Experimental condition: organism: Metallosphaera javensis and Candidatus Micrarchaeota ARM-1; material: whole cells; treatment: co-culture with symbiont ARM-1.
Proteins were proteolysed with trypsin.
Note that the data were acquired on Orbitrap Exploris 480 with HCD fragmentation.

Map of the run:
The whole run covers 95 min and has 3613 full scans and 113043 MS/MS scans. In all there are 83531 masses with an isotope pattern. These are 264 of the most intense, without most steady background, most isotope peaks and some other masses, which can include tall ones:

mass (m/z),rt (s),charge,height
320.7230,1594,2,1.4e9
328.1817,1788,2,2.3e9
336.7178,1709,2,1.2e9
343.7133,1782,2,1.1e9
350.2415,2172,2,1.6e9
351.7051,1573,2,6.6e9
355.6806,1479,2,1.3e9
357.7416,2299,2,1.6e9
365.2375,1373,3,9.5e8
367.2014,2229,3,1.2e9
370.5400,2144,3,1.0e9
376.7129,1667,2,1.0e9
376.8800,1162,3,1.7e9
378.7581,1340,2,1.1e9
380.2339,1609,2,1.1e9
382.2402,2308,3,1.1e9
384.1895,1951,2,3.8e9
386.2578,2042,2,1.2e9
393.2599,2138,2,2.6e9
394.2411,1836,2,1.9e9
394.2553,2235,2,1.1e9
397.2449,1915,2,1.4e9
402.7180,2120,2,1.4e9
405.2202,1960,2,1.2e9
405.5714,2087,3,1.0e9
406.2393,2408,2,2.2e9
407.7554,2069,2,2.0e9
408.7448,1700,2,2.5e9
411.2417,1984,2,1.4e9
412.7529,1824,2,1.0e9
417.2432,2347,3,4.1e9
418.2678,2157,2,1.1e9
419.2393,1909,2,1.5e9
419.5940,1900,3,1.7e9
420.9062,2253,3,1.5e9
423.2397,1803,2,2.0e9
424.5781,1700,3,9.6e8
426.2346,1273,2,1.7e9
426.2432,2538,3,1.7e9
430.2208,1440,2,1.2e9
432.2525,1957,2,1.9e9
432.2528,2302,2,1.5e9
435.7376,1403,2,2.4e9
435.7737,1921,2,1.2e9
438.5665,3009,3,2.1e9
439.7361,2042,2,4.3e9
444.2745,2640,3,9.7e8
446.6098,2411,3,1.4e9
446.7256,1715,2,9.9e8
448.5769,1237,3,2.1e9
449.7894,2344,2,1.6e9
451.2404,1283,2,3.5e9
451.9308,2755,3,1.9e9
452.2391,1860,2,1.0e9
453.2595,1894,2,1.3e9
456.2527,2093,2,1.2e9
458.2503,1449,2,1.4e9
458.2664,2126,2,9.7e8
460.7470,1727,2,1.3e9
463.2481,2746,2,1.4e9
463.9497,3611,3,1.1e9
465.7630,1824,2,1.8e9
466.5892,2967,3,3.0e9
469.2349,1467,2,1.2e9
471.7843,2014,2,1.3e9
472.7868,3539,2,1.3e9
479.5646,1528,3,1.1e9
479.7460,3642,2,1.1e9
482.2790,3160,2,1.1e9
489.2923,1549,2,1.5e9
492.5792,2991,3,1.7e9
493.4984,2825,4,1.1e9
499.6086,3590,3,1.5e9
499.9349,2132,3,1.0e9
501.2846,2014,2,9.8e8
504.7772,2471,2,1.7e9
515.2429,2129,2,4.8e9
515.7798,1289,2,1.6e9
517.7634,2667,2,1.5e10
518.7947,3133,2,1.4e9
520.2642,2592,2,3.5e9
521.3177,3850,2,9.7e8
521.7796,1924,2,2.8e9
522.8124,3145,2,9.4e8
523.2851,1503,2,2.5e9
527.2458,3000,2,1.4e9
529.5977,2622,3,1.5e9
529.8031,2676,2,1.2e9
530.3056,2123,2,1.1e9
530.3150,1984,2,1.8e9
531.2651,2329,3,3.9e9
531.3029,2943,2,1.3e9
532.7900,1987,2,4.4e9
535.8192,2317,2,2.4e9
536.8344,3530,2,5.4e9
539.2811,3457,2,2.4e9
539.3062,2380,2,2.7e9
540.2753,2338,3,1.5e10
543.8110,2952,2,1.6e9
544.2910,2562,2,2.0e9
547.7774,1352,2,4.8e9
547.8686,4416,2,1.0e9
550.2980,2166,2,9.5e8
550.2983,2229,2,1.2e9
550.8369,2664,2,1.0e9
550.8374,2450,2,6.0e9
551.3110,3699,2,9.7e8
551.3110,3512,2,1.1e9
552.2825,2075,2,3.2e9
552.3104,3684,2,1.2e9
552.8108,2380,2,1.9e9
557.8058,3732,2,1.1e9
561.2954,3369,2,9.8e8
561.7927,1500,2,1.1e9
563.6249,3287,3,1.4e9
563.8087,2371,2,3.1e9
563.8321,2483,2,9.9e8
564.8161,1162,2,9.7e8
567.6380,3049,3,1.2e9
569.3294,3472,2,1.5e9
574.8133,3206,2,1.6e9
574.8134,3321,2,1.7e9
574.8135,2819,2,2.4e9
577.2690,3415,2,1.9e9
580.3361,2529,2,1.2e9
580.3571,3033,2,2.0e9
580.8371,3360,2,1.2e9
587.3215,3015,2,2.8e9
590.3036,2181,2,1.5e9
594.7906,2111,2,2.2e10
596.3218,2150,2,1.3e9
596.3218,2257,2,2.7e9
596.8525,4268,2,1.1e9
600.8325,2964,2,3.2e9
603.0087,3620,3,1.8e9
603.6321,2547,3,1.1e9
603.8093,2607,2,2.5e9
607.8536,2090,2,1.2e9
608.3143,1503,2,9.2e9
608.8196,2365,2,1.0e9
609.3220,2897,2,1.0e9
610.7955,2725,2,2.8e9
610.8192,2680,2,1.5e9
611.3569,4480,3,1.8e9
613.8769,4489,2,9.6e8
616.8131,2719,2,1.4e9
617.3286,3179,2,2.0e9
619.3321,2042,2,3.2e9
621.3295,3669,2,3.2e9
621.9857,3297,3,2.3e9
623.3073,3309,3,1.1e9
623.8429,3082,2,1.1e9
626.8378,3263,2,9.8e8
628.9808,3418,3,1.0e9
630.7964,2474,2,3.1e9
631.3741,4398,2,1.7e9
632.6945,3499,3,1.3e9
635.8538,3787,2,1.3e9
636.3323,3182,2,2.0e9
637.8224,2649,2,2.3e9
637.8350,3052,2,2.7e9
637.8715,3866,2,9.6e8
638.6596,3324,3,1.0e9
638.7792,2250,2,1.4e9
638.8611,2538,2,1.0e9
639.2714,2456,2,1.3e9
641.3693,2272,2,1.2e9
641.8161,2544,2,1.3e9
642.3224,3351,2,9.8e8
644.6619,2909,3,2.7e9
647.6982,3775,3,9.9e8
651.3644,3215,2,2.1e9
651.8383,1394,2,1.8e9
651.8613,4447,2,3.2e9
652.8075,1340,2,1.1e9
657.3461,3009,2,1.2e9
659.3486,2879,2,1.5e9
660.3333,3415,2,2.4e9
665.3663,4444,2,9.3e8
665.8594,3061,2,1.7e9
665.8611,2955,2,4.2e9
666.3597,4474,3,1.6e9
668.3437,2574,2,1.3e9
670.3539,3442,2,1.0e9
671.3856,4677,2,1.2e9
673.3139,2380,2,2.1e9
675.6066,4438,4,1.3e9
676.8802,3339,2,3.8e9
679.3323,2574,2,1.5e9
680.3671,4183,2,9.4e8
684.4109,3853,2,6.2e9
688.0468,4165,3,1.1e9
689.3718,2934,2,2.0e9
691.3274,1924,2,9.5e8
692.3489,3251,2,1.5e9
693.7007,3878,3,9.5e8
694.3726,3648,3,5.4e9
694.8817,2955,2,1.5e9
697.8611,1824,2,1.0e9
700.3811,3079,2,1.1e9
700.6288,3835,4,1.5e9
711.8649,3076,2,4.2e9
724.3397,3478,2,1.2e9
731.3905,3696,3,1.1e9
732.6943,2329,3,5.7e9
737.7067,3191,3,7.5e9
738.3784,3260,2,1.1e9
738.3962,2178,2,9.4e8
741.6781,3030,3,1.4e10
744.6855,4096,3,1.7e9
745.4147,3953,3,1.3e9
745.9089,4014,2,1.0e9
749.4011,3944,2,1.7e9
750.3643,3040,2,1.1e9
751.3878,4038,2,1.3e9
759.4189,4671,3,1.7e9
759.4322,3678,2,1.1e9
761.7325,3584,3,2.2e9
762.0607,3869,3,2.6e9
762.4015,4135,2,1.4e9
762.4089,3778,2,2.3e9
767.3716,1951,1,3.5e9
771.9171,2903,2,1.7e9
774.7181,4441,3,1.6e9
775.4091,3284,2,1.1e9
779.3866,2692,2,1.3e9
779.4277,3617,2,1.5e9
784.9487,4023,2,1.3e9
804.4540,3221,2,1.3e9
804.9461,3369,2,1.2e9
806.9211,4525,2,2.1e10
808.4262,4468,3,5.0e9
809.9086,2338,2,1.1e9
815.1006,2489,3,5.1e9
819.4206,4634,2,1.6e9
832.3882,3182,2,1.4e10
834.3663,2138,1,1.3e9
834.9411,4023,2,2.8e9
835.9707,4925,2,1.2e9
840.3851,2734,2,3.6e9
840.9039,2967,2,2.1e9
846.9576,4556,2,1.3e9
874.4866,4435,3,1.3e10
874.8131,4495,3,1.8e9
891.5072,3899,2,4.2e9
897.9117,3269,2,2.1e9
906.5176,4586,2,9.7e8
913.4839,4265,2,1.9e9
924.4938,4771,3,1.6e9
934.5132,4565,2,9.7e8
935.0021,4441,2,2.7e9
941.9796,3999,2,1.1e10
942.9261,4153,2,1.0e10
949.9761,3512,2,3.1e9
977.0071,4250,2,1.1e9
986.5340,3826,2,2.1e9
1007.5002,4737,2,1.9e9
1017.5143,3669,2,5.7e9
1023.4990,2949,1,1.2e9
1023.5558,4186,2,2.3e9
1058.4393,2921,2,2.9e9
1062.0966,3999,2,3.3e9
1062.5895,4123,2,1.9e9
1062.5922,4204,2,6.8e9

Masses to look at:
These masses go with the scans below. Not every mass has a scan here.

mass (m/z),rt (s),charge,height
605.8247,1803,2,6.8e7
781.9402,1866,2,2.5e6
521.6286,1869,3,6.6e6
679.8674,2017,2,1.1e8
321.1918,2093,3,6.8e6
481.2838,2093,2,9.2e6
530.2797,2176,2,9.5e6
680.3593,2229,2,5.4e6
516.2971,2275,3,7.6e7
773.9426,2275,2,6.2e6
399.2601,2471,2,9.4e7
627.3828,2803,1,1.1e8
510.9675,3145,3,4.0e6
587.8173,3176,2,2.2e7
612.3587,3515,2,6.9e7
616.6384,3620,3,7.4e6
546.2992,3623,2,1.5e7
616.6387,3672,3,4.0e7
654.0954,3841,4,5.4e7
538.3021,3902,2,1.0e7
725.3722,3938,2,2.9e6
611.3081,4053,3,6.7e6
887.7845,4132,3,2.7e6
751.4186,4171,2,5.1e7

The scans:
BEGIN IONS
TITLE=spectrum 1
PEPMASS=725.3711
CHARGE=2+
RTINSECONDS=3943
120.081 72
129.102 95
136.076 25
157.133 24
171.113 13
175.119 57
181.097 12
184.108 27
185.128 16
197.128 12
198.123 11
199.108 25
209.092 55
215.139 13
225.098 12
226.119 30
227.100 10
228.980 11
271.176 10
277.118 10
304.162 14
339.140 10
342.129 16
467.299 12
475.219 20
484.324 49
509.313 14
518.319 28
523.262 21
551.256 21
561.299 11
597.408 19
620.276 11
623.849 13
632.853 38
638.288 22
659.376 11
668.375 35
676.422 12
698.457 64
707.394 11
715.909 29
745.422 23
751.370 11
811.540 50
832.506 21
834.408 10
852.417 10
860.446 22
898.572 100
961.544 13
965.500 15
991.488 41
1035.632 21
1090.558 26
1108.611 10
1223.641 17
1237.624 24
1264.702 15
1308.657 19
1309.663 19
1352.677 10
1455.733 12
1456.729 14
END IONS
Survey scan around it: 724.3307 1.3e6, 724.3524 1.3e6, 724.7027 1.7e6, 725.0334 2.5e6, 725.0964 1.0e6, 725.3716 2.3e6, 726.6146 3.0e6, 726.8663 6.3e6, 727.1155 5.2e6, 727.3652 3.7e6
Putative IDs:
1. PEDFEGVYPLRK	probable, 85%
Peak identities:
ion	m/z
imm F	120.081
y1-H2O	129.102
imm Y	136.076
a2	199.108
b2-H2O	209.092
b2	227.100
b3	342.129
y5-NH3	659.376
y5	676.422
y7	832.506
y8	961.544
y9	1108.611
y10	1223.641
y11	1352.677

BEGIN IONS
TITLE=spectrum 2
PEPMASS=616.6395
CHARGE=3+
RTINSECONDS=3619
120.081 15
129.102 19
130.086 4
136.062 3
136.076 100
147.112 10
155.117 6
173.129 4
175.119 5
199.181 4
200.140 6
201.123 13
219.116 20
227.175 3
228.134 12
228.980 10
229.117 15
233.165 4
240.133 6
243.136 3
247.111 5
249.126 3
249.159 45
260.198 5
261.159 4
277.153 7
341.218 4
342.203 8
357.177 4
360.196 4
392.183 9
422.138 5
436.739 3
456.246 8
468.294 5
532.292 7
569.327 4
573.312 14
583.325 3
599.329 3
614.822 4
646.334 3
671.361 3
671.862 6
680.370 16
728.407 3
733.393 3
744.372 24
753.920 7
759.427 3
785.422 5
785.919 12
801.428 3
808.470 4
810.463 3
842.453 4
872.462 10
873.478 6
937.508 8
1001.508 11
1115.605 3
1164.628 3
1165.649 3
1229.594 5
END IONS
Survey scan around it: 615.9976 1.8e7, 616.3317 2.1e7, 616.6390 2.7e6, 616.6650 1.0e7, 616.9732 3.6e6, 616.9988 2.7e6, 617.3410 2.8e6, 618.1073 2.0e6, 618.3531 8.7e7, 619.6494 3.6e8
Putative IDs:
1. M(ox)VIAFLDGDHGGDMILK	probable, 90%
Peak identities:
ion	m/z
imm F	120.081
y1-H2O	129.102
y1-NH3	130.086
y1	147.112
a2	219.116
b2	247.111
y2	260.198
b3	360.196
y7	733.393

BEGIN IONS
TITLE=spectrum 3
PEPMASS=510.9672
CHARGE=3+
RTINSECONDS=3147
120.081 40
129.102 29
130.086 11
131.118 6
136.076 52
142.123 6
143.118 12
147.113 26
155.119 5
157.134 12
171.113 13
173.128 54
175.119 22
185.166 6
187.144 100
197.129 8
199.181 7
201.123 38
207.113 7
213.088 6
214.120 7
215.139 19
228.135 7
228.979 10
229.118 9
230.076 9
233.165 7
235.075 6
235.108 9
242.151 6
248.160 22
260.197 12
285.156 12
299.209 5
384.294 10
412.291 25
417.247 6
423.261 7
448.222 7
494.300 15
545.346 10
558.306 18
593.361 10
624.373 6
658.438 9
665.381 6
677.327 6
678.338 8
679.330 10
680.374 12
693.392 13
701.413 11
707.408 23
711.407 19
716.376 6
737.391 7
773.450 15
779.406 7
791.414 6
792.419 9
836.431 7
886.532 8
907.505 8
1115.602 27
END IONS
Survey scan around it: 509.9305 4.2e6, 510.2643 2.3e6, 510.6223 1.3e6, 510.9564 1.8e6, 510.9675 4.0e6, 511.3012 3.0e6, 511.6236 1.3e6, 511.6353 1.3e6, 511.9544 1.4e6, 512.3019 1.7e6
Putative IDs: unassigned

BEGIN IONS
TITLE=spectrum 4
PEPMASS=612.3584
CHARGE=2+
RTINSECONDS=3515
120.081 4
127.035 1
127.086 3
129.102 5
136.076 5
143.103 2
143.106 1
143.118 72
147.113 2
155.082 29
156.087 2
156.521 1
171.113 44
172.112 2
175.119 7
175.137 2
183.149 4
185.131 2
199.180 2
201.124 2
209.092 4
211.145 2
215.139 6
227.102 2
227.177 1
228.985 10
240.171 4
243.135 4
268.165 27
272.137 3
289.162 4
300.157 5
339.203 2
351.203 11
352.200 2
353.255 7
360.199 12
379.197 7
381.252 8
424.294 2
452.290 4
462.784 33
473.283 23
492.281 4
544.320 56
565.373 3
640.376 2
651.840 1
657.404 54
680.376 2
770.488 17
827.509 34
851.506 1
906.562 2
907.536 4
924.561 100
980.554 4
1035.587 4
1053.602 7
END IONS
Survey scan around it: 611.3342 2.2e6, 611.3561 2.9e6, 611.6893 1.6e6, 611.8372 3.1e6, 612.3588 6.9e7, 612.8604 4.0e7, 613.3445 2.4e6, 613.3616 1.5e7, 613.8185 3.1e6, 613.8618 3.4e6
Putative IDs:
1. GLEPGLLALANR	secure, 99%
Peak identities:
ion	m/z
internal PG-CO	127.086
a2	143.118
internal PG	155.082
internal PG+i	156.087
b2	171.113
y1	175.119
internal LL-CO	199.180
internal EP-H2O	209.092
internal LE-CO	215.139
internal EP	227.102
internal LL	227.177
internal LE	243.135
internal PGL	268.165
y2-NH3	272.137
y2	289.162
b3	300.157
y3	360.199
b4-H2O	379.197
internal PGLL	381.252
internal PGLLA	452.290
y9(2+)	462.784
y4	473.283
y5	544.320
internal PGLLAL	565.373
y6-NH3	640.376
y6	657.404
y7	770.488
y8	827.509
y9-NH3	907.536
y9	924.561
y10-H2O	1035.587
y10	1053.602

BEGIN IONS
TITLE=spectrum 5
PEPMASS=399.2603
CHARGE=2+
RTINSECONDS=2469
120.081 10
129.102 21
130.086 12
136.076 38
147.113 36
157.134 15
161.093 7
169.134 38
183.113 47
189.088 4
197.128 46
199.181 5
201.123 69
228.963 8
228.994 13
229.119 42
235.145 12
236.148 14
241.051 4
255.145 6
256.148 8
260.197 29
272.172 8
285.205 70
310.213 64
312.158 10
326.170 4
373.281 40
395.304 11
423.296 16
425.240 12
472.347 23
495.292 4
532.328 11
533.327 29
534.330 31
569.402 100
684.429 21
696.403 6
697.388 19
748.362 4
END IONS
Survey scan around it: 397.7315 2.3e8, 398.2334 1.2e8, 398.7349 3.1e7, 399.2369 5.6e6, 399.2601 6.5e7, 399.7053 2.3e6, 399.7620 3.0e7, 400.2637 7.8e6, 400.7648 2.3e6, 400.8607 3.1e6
Putative IDs:
1. LDPVLLK	secure, 99%
Peak identities:
ion	m/z
y1-H2O	129.102
y1-NH3	130.086
y1	147.113
internal PV-CO	169.134
internal PV	197.128
a2	201.123
b2	229.119
y2	260.197
y5(2+)	285.205
internal PVL	310.213
b3	326.170
y3	373.281
internal PVLL	423.296
b4	425.240
y4	472.347
y5	569.402
y6	684.429

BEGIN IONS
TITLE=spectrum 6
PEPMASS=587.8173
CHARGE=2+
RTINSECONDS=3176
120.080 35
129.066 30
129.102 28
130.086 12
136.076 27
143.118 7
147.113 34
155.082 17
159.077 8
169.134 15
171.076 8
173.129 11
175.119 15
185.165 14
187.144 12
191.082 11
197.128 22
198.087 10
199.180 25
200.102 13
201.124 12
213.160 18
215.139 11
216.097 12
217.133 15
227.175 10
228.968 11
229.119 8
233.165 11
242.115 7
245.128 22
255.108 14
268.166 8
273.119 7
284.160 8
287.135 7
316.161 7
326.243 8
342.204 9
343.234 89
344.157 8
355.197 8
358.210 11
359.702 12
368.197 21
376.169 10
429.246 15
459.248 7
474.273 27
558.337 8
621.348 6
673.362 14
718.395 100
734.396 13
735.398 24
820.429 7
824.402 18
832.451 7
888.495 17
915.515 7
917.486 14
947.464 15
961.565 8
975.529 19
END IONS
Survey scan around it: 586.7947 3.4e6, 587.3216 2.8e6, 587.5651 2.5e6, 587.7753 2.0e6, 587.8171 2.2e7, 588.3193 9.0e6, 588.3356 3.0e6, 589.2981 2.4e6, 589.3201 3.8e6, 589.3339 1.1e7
Putative IDs:
1. AGASGLPFMPVK	secure, 99%
Peak identities:
ion	m/z
imm F	120.080
b2	129.066
y1-H2O	129.102
y1-NH3	130.086
y1	147.113
internal GAS-H2O	198.087
b3	200.102
internal GAS	216.097
internal GLP	268.166
internal GASG	273.119
b4	287.135
a5	316.161
y3	343.234
b5	344.157
internal SGLP	355.197
internal LPF	358.210
y6(2+)	359.702
internal PFM	376.169
y4	474.273
y5	621.348
y6	718.395
y8	888.495
y9	975.529

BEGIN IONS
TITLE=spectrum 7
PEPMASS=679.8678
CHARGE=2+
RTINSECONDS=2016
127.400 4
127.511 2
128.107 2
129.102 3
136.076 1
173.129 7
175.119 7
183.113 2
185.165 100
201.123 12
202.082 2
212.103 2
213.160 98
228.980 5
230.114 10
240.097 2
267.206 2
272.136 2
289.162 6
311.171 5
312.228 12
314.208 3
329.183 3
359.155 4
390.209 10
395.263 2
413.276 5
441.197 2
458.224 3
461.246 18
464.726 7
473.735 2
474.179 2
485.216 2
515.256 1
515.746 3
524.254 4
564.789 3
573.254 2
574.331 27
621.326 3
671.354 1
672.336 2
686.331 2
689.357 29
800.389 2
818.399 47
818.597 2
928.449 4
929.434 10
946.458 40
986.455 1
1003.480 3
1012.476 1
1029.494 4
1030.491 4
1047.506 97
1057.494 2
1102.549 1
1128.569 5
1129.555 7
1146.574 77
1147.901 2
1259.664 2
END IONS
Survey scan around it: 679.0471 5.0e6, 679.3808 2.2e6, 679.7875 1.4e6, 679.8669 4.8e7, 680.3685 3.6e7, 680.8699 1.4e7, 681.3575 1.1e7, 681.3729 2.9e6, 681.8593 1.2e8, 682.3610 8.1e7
Putative IDs:
1. VIVTQEDLATNR	secure, 99%
Peak identities:
ion	m/z
internal VT-CO	173.129
y1	175.119
internal VT-H2O	183.113
a2	185.165
internal VT	201.123
internal TQ-H2O	212.103
b2	213.160
internal TQ	230.114
y2-NH3	272.136
y2	289.162
internal VTQ-H2O	311.171
b3	312.228
internal IVT	314.208
internal VTQ	329.183
internal TQE	359.155
y3	390.209
b4-H2O	395.263
b4	413.276
internal VTQE	458.224
y4	461.246
y8-H2O(2+)	464.726
y8(2+)	473.735
y9-H2O(2+)	515.256
y9-NH3(2+)	515.746
y9(2+)	524.254
y10-H2O(2+)	564.789
y5	574.331
y11-H2O(2+)	621.326
parent-NH3(2+)	671.354
y6-NH3	672.336
y6	689.357
y7-H2O	800.389
y7	818.399
y8-H2O	928.449
y8-NH3	929.434
y8	946.458
y9-H2O	1029.494
y9-H2O+i	1030.491
y9	1047.506
y10-H2O	1128.569
y10-NH3	1129.555
y10	1146.574
y11	1259.664

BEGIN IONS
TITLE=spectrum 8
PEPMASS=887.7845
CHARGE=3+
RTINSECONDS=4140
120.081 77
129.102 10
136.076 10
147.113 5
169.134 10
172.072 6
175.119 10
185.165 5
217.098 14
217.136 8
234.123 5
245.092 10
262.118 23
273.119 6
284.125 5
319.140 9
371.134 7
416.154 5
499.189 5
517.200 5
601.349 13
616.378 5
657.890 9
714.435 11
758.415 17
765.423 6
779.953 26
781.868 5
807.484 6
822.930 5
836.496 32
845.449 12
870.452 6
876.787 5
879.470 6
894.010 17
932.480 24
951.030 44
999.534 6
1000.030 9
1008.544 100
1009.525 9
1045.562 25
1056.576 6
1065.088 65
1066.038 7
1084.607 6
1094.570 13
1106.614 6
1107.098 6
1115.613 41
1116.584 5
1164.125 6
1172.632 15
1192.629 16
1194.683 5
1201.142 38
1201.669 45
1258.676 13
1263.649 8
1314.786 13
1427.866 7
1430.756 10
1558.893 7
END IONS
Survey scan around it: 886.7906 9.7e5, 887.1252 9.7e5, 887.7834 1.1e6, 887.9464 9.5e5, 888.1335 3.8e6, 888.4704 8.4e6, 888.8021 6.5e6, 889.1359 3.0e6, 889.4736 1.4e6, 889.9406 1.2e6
Putative IDs:
1. LMGGNPADFLDVGGGADTEKVASAVIR as its M+1 isotope	probable, 90%
Peak identities:
ion	m/z
imm F	120.081
y1	175.119
a2	217.136
y6	616.378
y16(2+)	765.423
y17(2+)	822.930
y18-H2O(2+)	870.452
y18(2+)	879.470
y22(2+)	1094.570
y15	1430.756

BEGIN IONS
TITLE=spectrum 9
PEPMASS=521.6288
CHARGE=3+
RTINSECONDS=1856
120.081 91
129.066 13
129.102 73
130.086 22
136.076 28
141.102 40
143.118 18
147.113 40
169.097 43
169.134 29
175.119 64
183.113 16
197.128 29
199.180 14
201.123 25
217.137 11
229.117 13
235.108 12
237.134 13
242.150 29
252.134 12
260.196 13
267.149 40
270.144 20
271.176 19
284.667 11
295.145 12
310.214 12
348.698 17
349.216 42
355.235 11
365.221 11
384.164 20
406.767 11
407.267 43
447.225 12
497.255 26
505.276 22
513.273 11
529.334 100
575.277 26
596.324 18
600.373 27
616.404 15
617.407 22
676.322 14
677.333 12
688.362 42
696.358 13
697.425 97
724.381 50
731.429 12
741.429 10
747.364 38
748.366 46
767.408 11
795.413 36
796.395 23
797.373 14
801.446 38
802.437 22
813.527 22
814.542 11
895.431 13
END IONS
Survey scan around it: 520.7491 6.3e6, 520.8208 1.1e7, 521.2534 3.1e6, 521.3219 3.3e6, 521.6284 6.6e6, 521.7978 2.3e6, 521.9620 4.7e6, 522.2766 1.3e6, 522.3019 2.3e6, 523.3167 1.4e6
Putative IDs:
1. VHM(ox)LVAGAAPAPATLK	secure, 99%
Peak identities:
ion	m/z
y1-H2O	129.102
y1-NH3	130.086
y1	147.113
b2	237.134
internal PAT-H2O	252.134
y2	260.196
internal PAT	270.144
y7(2+)	349.216
b3	384.164
b4	497.255
y5	529.334
b5	596.324
y6	600.373
y7	697.425
b7	724.381
b8	795.413

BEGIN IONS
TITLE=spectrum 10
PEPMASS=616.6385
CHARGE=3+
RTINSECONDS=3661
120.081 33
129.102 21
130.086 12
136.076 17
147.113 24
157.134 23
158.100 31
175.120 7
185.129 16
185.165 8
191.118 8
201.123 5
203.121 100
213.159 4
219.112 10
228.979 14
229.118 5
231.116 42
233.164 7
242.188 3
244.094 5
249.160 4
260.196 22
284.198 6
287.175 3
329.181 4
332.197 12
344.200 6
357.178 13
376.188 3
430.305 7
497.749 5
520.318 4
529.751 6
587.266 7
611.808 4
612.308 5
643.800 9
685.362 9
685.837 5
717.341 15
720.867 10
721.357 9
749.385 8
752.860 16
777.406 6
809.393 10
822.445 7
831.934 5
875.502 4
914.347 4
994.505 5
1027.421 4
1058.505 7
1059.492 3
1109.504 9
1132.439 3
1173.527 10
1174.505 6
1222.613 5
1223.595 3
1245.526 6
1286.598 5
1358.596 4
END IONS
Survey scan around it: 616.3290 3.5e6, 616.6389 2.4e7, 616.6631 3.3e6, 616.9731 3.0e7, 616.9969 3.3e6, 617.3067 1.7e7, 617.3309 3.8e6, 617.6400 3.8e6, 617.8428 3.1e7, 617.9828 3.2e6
Putative IDs:
1. MVIAFLDGDHGGDM(ox)ILK	secure, 99%
Peak identities:
ion	m/z
imm F	120.081
y1-H2O	129.102
y1-NH3	130.086
y1	147.113
internal IA-CO	157.134
internal IA	185.129
internal VI-CO	185.165
internal AF-CO	191.118
internal LD-CO	201.123
a2	203.121
internal VI	213.159
internal AF	219.112
internal LD	229.118
b2	231.116
y2-H2O	242.188
y2	260.196
internal VIA	284.198
internal IAF	332.197
b3	344.200
internal FLD	376.188
y10-CH4SO(2+)	497.749
y4	520.318
y10(2+)	529.751
y11(2+)	587.266
y12-CH4SO(2+)	611.808
y12-CH4SO(2+)+i	612.308
y12(2+)	643.800
y13(2+)	717.341
y7	749.385
y14(2+)	752.860
y15-CH4SO(2+)	777.406
y15(2+)	809.393
y8-CH4SO	822.445
y10	1058.505
y11	1173.527
y12-CH4SO	1222.613
y12	1286.598

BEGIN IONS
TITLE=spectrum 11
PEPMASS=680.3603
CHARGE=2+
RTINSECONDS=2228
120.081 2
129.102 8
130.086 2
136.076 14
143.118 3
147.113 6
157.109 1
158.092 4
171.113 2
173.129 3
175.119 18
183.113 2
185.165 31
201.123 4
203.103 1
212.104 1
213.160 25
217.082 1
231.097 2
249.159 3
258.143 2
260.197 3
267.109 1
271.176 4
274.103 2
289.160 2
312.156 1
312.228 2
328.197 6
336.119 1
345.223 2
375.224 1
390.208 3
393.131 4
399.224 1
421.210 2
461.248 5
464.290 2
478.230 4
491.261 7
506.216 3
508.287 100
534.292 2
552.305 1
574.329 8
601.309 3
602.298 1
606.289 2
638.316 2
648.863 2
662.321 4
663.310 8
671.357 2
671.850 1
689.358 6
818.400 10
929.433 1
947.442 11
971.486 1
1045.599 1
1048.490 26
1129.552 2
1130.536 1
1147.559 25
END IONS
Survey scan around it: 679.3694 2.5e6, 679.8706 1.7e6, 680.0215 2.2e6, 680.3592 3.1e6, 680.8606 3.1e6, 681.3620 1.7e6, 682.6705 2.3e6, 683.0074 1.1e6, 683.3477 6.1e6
Relative to scan 7, this peptide measures about 0.99 Da heavier. Shared peaks include that scan's b3, y1, y2, y3, y4, y5, y6 and y7. Shifted by that mass: that scan's y8 to 947.442, y9 to 1048.490, y10 to 1147.559.
Putative IDs:
1. VIVTQ(deam)EDLATNR	secure, 99%
Peak identities:
ion	m/z
y1-H2O	157.109
y1-NH3	158.092
internal VT-CO	173.129
y1	175.119
internal VT-H2O	183.113
a2	185.165
internal VT	201.123
internal TQ(deam)-CO	203.103
b2	213.160
internal TQ(deam)	231.097
y2	289.160
b3	312.228
y3	390.208
y4	461.248
y5	574.329
b6	671.357
parent-NH3(2+)	671.850
y6	689.358
y7	818.400
y8-H2O	929.433
y8	947.442
y9	1048.490
y10-H2O	1129.552
y10-NH3	1130.536
y10	1147.559

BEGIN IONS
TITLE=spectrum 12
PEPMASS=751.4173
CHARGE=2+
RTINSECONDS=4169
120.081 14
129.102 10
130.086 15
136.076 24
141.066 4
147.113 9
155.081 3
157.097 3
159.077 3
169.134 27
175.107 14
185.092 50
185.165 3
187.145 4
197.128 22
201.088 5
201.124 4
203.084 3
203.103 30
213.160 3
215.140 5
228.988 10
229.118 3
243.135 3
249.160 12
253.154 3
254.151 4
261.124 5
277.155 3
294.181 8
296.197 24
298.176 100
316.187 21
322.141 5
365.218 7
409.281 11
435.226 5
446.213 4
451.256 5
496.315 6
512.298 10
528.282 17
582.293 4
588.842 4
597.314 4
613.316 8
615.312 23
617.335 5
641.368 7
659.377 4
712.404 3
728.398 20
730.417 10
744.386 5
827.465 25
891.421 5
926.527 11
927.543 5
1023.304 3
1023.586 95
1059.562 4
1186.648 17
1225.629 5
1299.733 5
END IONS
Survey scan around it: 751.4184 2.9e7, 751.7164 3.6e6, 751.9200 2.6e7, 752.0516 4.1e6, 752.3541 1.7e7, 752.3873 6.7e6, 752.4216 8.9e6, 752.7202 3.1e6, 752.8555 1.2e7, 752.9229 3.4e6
Putative IDs:
1. TTLYPVVISYAFK	secure, 99%
Peak identities:
ion	m/z
imm F	120.081
y1-H2O	129.102
y1-NH3	130.086
imm Y	136.076
y1	147.113
internal PV-CO	169.134
a2	175.107
b2-H2O	185.092
internal VI-CO	185.165
internal TL-CO	187.145
internal PV	197.128
internal IS	201.124
b2	203.103
internal VI	213.160
internal TL	215.140
internal YP	261.124
y2-NH3	277.155
y2	294.181
internal PVV	296.197
b3-H2O	298.176
b3	316.187
internal SYA	322.141
y3	365.218
internal PVVI	409.281
internal ISYA	435.226
internal PVVIS	496.315
y9(2+)	512.298
y4	528.282
y5	615.312
y11-H2O(2+)	641.368
internal PVVISY	659.377
y6	728.398
y7	827.465
y8	926.527
y9	1023.586
y10	1186.648
y11	1299.733

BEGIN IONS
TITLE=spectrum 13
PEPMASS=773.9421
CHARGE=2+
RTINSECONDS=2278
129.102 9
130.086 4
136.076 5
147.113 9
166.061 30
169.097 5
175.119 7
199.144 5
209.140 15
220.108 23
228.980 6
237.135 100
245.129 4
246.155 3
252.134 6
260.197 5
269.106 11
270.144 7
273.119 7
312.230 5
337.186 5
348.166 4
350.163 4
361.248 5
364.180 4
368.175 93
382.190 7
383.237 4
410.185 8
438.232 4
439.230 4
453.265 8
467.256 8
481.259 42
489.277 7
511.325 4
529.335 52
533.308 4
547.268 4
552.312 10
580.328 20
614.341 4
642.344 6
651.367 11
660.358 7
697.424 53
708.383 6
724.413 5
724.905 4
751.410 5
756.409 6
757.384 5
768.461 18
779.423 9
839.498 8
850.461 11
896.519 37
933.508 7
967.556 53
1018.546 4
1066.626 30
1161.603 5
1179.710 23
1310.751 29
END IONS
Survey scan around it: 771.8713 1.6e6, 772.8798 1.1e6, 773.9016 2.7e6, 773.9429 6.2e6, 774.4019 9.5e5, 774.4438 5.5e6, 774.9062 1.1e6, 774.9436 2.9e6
Compared with scan 9, this peptide measures about 15.99 Da lighter. The peaks in common include that scan's b2, y1, y2, y5 and y7. Shifted by that mass: scan 9's b3 to 368.175, b4 to 481.259, b5 to 580.328, b7 to 708.383, b8 to 779.423.
Putative IDs:
1. VHMLVAGAAPAPATLK	secure, 99%
Peak identities:
ion	m/z
y1-H2O	129.102
y1-NH3	130.086
y1	147.113
internal AP	169.097
a2	209.140
b2	237.135
internal ML	245.129
internal PAT-H2O	252.134
y2	260.197
internal HM	269.106
internal PAT	270.144
internal APAP	337.186
b3-H2O	350.163
y3	361.248
b3	368.175
internal HML	382.190
internal PAPAT	438.232
a4	453.265
b4	481.259
y5-H2O	511.325
y5	529.335
b5	580.328
b6	651.367
y7	697.424
b7	708.383
y15(2+)	724.413
y8	768.461
b8	779.423
y9	839.498
b9	850.461
y10	896.519
y11	967.556
b11	1018.546
y12	1066.626
y13	1179.710
y14	1310.751

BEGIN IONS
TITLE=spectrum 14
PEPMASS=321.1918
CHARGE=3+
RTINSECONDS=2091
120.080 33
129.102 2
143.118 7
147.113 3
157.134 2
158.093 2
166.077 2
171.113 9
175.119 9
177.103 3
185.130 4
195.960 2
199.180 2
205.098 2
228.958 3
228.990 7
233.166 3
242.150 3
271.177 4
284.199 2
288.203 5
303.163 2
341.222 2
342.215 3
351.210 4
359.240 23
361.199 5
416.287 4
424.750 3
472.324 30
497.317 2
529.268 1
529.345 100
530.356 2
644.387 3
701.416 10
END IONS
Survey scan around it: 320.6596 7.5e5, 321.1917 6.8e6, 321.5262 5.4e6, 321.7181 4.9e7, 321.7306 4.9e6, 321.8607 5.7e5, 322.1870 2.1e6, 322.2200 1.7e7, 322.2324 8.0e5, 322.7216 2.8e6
Putative IDs:
1. LFGFRPPK	secure, 99%
Peak identities:
ion	m/z
imm F	120.080
y1-H2O	129.102
y1	147.113
y3(2+)	171.113
a2	233.166
y3	341.222
y6(2+)	351.210
internal GFR	361.199
y7(2+)	424.750
y4	497.317
y5	644.387
y6	701.416

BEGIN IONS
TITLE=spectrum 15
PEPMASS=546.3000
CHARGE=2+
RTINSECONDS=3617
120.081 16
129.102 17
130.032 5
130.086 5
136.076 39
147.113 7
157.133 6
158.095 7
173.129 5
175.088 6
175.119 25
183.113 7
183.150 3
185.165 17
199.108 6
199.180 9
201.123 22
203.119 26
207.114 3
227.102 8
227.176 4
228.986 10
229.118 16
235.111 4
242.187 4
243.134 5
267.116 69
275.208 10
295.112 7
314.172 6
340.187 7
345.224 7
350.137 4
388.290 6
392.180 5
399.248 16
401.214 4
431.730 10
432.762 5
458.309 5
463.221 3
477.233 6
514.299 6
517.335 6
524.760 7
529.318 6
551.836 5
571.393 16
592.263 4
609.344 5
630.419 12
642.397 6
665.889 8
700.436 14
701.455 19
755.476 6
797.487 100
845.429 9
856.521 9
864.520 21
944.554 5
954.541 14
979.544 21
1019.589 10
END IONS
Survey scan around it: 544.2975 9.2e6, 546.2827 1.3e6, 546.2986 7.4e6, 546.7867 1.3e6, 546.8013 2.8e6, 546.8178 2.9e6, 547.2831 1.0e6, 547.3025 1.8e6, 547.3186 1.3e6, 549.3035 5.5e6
Putative IDs:
1. M(ox)FPELLGIR	secure, 99%
Peak identities:
ion	m/z
imm F	120.081
y1	175.119
a2	267.116
b2	295.112
internal PEL	340.187
y3	345.224
y7(2+)	399.248
y4	458.309
parent-CH4SO(2+)	514.299
y5	571.393
y6	700.436
y7	797.487
y8	944.554

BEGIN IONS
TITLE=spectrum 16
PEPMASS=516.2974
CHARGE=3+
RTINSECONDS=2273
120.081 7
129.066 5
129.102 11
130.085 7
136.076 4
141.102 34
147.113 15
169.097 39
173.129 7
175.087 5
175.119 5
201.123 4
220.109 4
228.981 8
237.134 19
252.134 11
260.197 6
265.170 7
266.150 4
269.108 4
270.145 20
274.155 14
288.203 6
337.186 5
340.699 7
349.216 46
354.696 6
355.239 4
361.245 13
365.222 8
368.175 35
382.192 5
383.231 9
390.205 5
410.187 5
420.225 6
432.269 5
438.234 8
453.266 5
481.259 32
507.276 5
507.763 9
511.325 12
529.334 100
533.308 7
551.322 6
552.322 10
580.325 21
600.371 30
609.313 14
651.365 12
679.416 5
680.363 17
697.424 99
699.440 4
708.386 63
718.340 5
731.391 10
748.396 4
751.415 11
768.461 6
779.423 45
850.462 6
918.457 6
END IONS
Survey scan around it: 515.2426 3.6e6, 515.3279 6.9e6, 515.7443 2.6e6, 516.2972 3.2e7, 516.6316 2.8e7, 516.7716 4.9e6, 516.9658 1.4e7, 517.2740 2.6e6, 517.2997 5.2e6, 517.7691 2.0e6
Same neutral mass as scan 13, at another charge and at about the same time. The peaks in common include that scan's b8, b9, y1, y2, y3, y5, y7 and y8.
Putative IDs:
1. VHMLVAGAAPAPATLK	secure, 99%
Peak identities:
ion	m/z
internal AG	129.066
y1-H2O	129.102
y1-NH3	130.085
internal AP-CO	141.102
y1	147.113
internal AP	169.097
b2	237.134
internal PAT-H2O	252.134
y2	260.197
y5(2+)	265.170
internal PAP	266.150
internal HM	269.108
internal PAT	270.145
internal APAP	337.186
y7-NH3(2+)	340.699
y7(2+)	349.216
b7(2+)	354.696
y3	361.245
b3	368.175
internal HML	382.192
internal PATL	383.231
internal PAPAT	438.234
a4	453.266
b4	481.259
y5-H2O	511.325
y5	529.334
internal PAPATL	551.322
b5	580.325
y6	600.371
b6	651.365
y7-H2O	679.416
y7	697.424
b7	708.386
y8	768.461
b8	779.423
b9	850.462

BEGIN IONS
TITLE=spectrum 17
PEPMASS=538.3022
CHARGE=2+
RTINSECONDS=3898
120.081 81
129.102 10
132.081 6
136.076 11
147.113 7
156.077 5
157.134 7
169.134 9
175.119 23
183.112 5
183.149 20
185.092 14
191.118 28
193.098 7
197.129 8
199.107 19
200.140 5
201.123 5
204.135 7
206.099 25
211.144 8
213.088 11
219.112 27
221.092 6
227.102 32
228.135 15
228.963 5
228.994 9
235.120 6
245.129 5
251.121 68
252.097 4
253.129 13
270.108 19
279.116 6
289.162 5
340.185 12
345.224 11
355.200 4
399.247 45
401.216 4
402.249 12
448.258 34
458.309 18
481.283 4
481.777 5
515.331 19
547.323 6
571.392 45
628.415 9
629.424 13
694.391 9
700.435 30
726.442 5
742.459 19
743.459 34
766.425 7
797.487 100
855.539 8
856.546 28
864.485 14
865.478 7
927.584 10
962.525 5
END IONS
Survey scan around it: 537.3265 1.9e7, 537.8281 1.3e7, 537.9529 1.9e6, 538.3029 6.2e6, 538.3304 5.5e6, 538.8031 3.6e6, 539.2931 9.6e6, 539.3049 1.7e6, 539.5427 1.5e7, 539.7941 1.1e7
Against scan 15, the neutral mass is about 16.00 Da lighter. The peaks in common include scan 15's y1, y3, y4, y5, y6, y7 and y7(2+). Moved by the same mass: scan 15's b2 to 279.116.
Putative IDs:
1. MFPELLGIR	secure, 99%
Peak identities:
ion	m/z
imm F	120.081
y1	175.119
internal PE-CO	199.107
internal PE	227.102
internal FP	245.129
a2	251.121
b2	279.116
internal PEL	340.185
y3	345.224
y7(2+)	399.247
y4	458.309
y5	571.392
y6	700.435
y7	797.487

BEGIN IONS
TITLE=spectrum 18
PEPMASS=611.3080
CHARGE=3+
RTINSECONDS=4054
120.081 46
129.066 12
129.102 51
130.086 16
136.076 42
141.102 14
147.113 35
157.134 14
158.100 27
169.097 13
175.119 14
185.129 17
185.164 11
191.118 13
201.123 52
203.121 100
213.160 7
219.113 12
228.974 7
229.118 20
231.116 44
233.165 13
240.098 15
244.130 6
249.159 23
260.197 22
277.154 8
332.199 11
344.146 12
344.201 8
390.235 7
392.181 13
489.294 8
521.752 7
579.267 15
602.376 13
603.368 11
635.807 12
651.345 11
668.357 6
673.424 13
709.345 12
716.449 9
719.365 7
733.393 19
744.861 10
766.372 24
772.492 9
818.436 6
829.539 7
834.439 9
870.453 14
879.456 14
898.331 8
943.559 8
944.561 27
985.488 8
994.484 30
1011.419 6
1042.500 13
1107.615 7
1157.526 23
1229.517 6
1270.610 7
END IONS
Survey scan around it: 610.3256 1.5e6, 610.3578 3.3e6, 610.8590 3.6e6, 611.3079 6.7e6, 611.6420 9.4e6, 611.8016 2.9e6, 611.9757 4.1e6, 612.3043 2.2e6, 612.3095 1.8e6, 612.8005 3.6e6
Against scan 10, the neutral mass is about 15.99 Da lighter. Recurring here: that scan's b2, b3, y1 and y2. Shifted by that mass, divided by the ion's charge: that scan's y7 to 733.393, y10 to 1042.500, y10(2+) to 521.752, y11 to 1157.526, y11(2+) to 579.267.
Putative IDs:
1. MVIAFLDGDHGGDMILK	secure, 99%
Peak identities:
ion	m/z
imm F	120.081
y1-H2O	129.102
y1-NH3	130.086
y1	147.113
a2	203.121
b2	231.116
y2	260.197
internal IAF	332.199
b3	344.201
y10(2+)	521.752
y11(2+)	579.267
y12(2+)	635.807
y13(2+)	709.345
y7	733.393
y14(2+)	744.861
y8	870.453
y9	985.488
y10	1042.500
y11	1157.526
y12	1270.610

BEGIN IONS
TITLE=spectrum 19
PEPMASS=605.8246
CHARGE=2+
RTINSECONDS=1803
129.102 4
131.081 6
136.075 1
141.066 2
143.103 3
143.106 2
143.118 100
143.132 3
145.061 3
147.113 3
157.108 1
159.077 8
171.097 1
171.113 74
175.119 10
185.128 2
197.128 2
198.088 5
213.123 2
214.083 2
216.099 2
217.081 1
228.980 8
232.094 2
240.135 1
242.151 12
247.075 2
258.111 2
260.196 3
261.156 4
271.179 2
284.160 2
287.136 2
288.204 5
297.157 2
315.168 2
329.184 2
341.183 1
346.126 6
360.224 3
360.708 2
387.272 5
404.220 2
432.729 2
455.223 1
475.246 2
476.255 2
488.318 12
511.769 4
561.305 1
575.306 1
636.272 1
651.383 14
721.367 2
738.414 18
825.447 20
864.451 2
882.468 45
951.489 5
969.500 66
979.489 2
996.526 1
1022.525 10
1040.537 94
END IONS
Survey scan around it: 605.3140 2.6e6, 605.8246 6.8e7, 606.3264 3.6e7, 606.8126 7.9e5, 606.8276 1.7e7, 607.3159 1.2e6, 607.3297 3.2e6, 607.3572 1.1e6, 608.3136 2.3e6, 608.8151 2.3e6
Putative IDs:
1. AVASGSSYTVIR	secure, 99%
Peak identities:
ion	m/z
internal AS-CO	131.081
imm Y	136.075
internal AS-H2O	141.066
a2	143.118
internal SG	145.061
y1-H2O	157.108
internal AS	159.077
b2	171.113
y1	175.119
internal ASG-H2O	198.088
internal SGS-H2O	214.083
internal ASG	216.099
internal SGS	232.094
b3	242.151
y2-NH3	271.179
y2	288.204
internal VASG	315.168
b4	329.184
y6-H2O(2+)	360.708
y3	387.272
y7-H2O(2+)	404.220
y8-H2O(2+)	432.729
b6-H2O	455.223
y4	488.318
y10-H2O(2+)	511.769
y11-H2O(2+)	561.305
y5	651.383
y6	738.414
y7	825.447
y8-H2O	864.451
y8	882.468
y9-H2O	951.489
y9	969.500
y10-H2O	1022.525
y10	1040.537

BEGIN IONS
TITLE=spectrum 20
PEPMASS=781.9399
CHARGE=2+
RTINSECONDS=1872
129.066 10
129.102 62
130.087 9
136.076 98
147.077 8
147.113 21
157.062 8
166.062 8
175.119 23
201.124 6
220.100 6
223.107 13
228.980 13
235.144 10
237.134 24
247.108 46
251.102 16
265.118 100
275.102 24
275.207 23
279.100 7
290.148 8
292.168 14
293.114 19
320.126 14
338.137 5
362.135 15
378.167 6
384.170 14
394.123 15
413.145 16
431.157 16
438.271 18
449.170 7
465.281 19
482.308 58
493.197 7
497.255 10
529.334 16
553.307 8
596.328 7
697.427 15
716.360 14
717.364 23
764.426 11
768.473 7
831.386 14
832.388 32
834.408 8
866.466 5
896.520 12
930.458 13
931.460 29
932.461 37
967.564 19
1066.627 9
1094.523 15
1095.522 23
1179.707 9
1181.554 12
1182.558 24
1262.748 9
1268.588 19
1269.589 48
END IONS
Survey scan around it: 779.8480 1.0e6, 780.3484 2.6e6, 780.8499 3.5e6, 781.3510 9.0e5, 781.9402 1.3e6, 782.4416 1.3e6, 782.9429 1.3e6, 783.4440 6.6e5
Same neutral mass as scan 9, in a different charge state and at about the same time. Recurring here: scan 9's b2, b3, b4, b5, y1, y5 and y7.
Putative IDs:
1. VHM(ox)LVAGAAPAPATLK	probable, 90%
Peak identities:
ion	m/z
y1-H2O	129.102
y1-NH3	130.087
y1	147.113
b2	237.134
b3	384.170
b4	497.255
y5	529.334
b5	596.328
y7	697.427
b9	866.466
y10	896.520
y11	967.564
y12	1066.627
y13	1179.707
y14-CH4SO	1262.748

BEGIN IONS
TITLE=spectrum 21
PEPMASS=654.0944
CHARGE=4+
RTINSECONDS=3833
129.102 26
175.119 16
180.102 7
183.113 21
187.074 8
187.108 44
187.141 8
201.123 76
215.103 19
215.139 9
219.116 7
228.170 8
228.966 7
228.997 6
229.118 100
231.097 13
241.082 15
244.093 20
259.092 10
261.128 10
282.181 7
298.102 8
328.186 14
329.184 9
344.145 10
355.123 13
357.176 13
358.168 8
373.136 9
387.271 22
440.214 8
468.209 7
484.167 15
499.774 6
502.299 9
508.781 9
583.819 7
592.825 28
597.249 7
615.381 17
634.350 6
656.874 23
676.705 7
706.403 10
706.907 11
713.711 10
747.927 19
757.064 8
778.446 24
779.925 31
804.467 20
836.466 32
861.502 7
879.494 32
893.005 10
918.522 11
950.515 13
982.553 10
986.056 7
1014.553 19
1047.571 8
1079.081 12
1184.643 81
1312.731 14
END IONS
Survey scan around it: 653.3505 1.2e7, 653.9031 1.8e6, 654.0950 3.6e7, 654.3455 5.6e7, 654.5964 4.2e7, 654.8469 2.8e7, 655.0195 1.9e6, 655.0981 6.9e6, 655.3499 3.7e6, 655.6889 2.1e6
Putative IDs:
1. LDLEEGADILMVKPAHTYLDVIR as its M+2 isotope	uncertain, 45%
2. LDIEEGADILMVKPAHTYLDVIR as its M+2 isotope	uncertain, 45%
Leucine and isoleucine cannot be told apart here.
Peak identities, assuming the first:
ion	m/z
y1	175.119
internal DV-CO	187.108
a2	201.123
internal DV	215.103
internal VK	228.170
b2	229.118
internal EE-CO	231.097
internal EE-H2O	241.082
internal GAD	244.093
internal EE	259.092
internal LDV	328.186
internal GADI	357.176
internal EGAD	373.136
y3	387.271
y8-H2O(2+)	499.774
y4	502.299
y8(2+)	508.781
y10-H2O(2+)	583.819
y10(2+)	592.825
y5	615.381
y11(2+)	656.874
y12(2+)	706.403
y12(2+)+i	706.907
y6	778.446
y7	879.494
y10	1184.643
y11	1312.731

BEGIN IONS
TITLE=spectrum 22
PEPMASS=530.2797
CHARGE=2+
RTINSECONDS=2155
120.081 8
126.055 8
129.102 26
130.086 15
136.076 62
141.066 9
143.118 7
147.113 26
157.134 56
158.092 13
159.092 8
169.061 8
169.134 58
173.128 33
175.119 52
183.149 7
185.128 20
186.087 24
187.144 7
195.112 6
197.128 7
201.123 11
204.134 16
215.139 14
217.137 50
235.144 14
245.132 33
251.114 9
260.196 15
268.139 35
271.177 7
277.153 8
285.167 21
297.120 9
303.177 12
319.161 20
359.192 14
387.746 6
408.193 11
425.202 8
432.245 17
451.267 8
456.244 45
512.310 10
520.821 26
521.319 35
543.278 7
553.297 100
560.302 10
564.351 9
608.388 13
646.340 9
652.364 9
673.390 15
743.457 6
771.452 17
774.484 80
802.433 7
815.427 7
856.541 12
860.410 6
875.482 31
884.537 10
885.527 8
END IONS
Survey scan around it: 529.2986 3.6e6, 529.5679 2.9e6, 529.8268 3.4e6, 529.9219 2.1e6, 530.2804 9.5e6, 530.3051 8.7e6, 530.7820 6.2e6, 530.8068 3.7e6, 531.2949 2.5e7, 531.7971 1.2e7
Putative IDs:
1. LMYVPPPDK	secure, 99%
Peak identities:
ion	m/z
y1-H2O	129.102
y1-NH3	130.086
imm Y	136.076
y1	147.113
a2	217.137
b2	245.132
y5(2+)	277.153
y3	359.192
b3	408.193
y4	456.244
y5	553.297
y6	652.364
y7	815.427

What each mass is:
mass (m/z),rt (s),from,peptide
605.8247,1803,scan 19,AVASGSSYTVIR
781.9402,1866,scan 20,VHM(ox)LVAGAAPAPATLK
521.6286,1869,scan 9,VHM(ox)LVAGAAPAPATLK
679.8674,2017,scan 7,VIVTQEDLATNR
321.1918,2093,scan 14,LFGFRPPK
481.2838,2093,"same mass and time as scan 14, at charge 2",LFGFRPPK
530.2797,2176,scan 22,LMYVPPPDK
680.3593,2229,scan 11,VIVTQ(deam)EDLATNR
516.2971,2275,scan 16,VHMLVAGAAPAPATLK
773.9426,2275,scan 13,VHMLVAGAAPAPATLK
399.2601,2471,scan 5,LDPVLLK
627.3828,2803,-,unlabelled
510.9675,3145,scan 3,unlabelled
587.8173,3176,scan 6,AGASGLPFMPVK
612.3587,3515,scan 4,GLEPGLLALANR
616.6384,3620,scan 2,M(ox)VIAFLDGDHGGDMILK
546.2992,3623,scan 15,M(ox)FPELLGIR
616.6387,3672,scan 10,MVIAFLDGDHGGDM(ox)ILK
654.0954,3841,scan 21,LDLEEGADILMVKPAHTYLDVIR as its M+2 isotope (I or L uncertain)
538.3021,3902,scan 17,MFPELLGIR
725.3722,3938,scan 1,PEDFEGVYPLRK
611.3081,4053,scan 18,MVIAFLDGDHGGDMILK
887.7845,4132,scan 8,LMGGNPADFLDVGGGADTEKVASAVIR as its M+1 isotope
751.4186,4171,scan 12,TTLYPVVISYAFK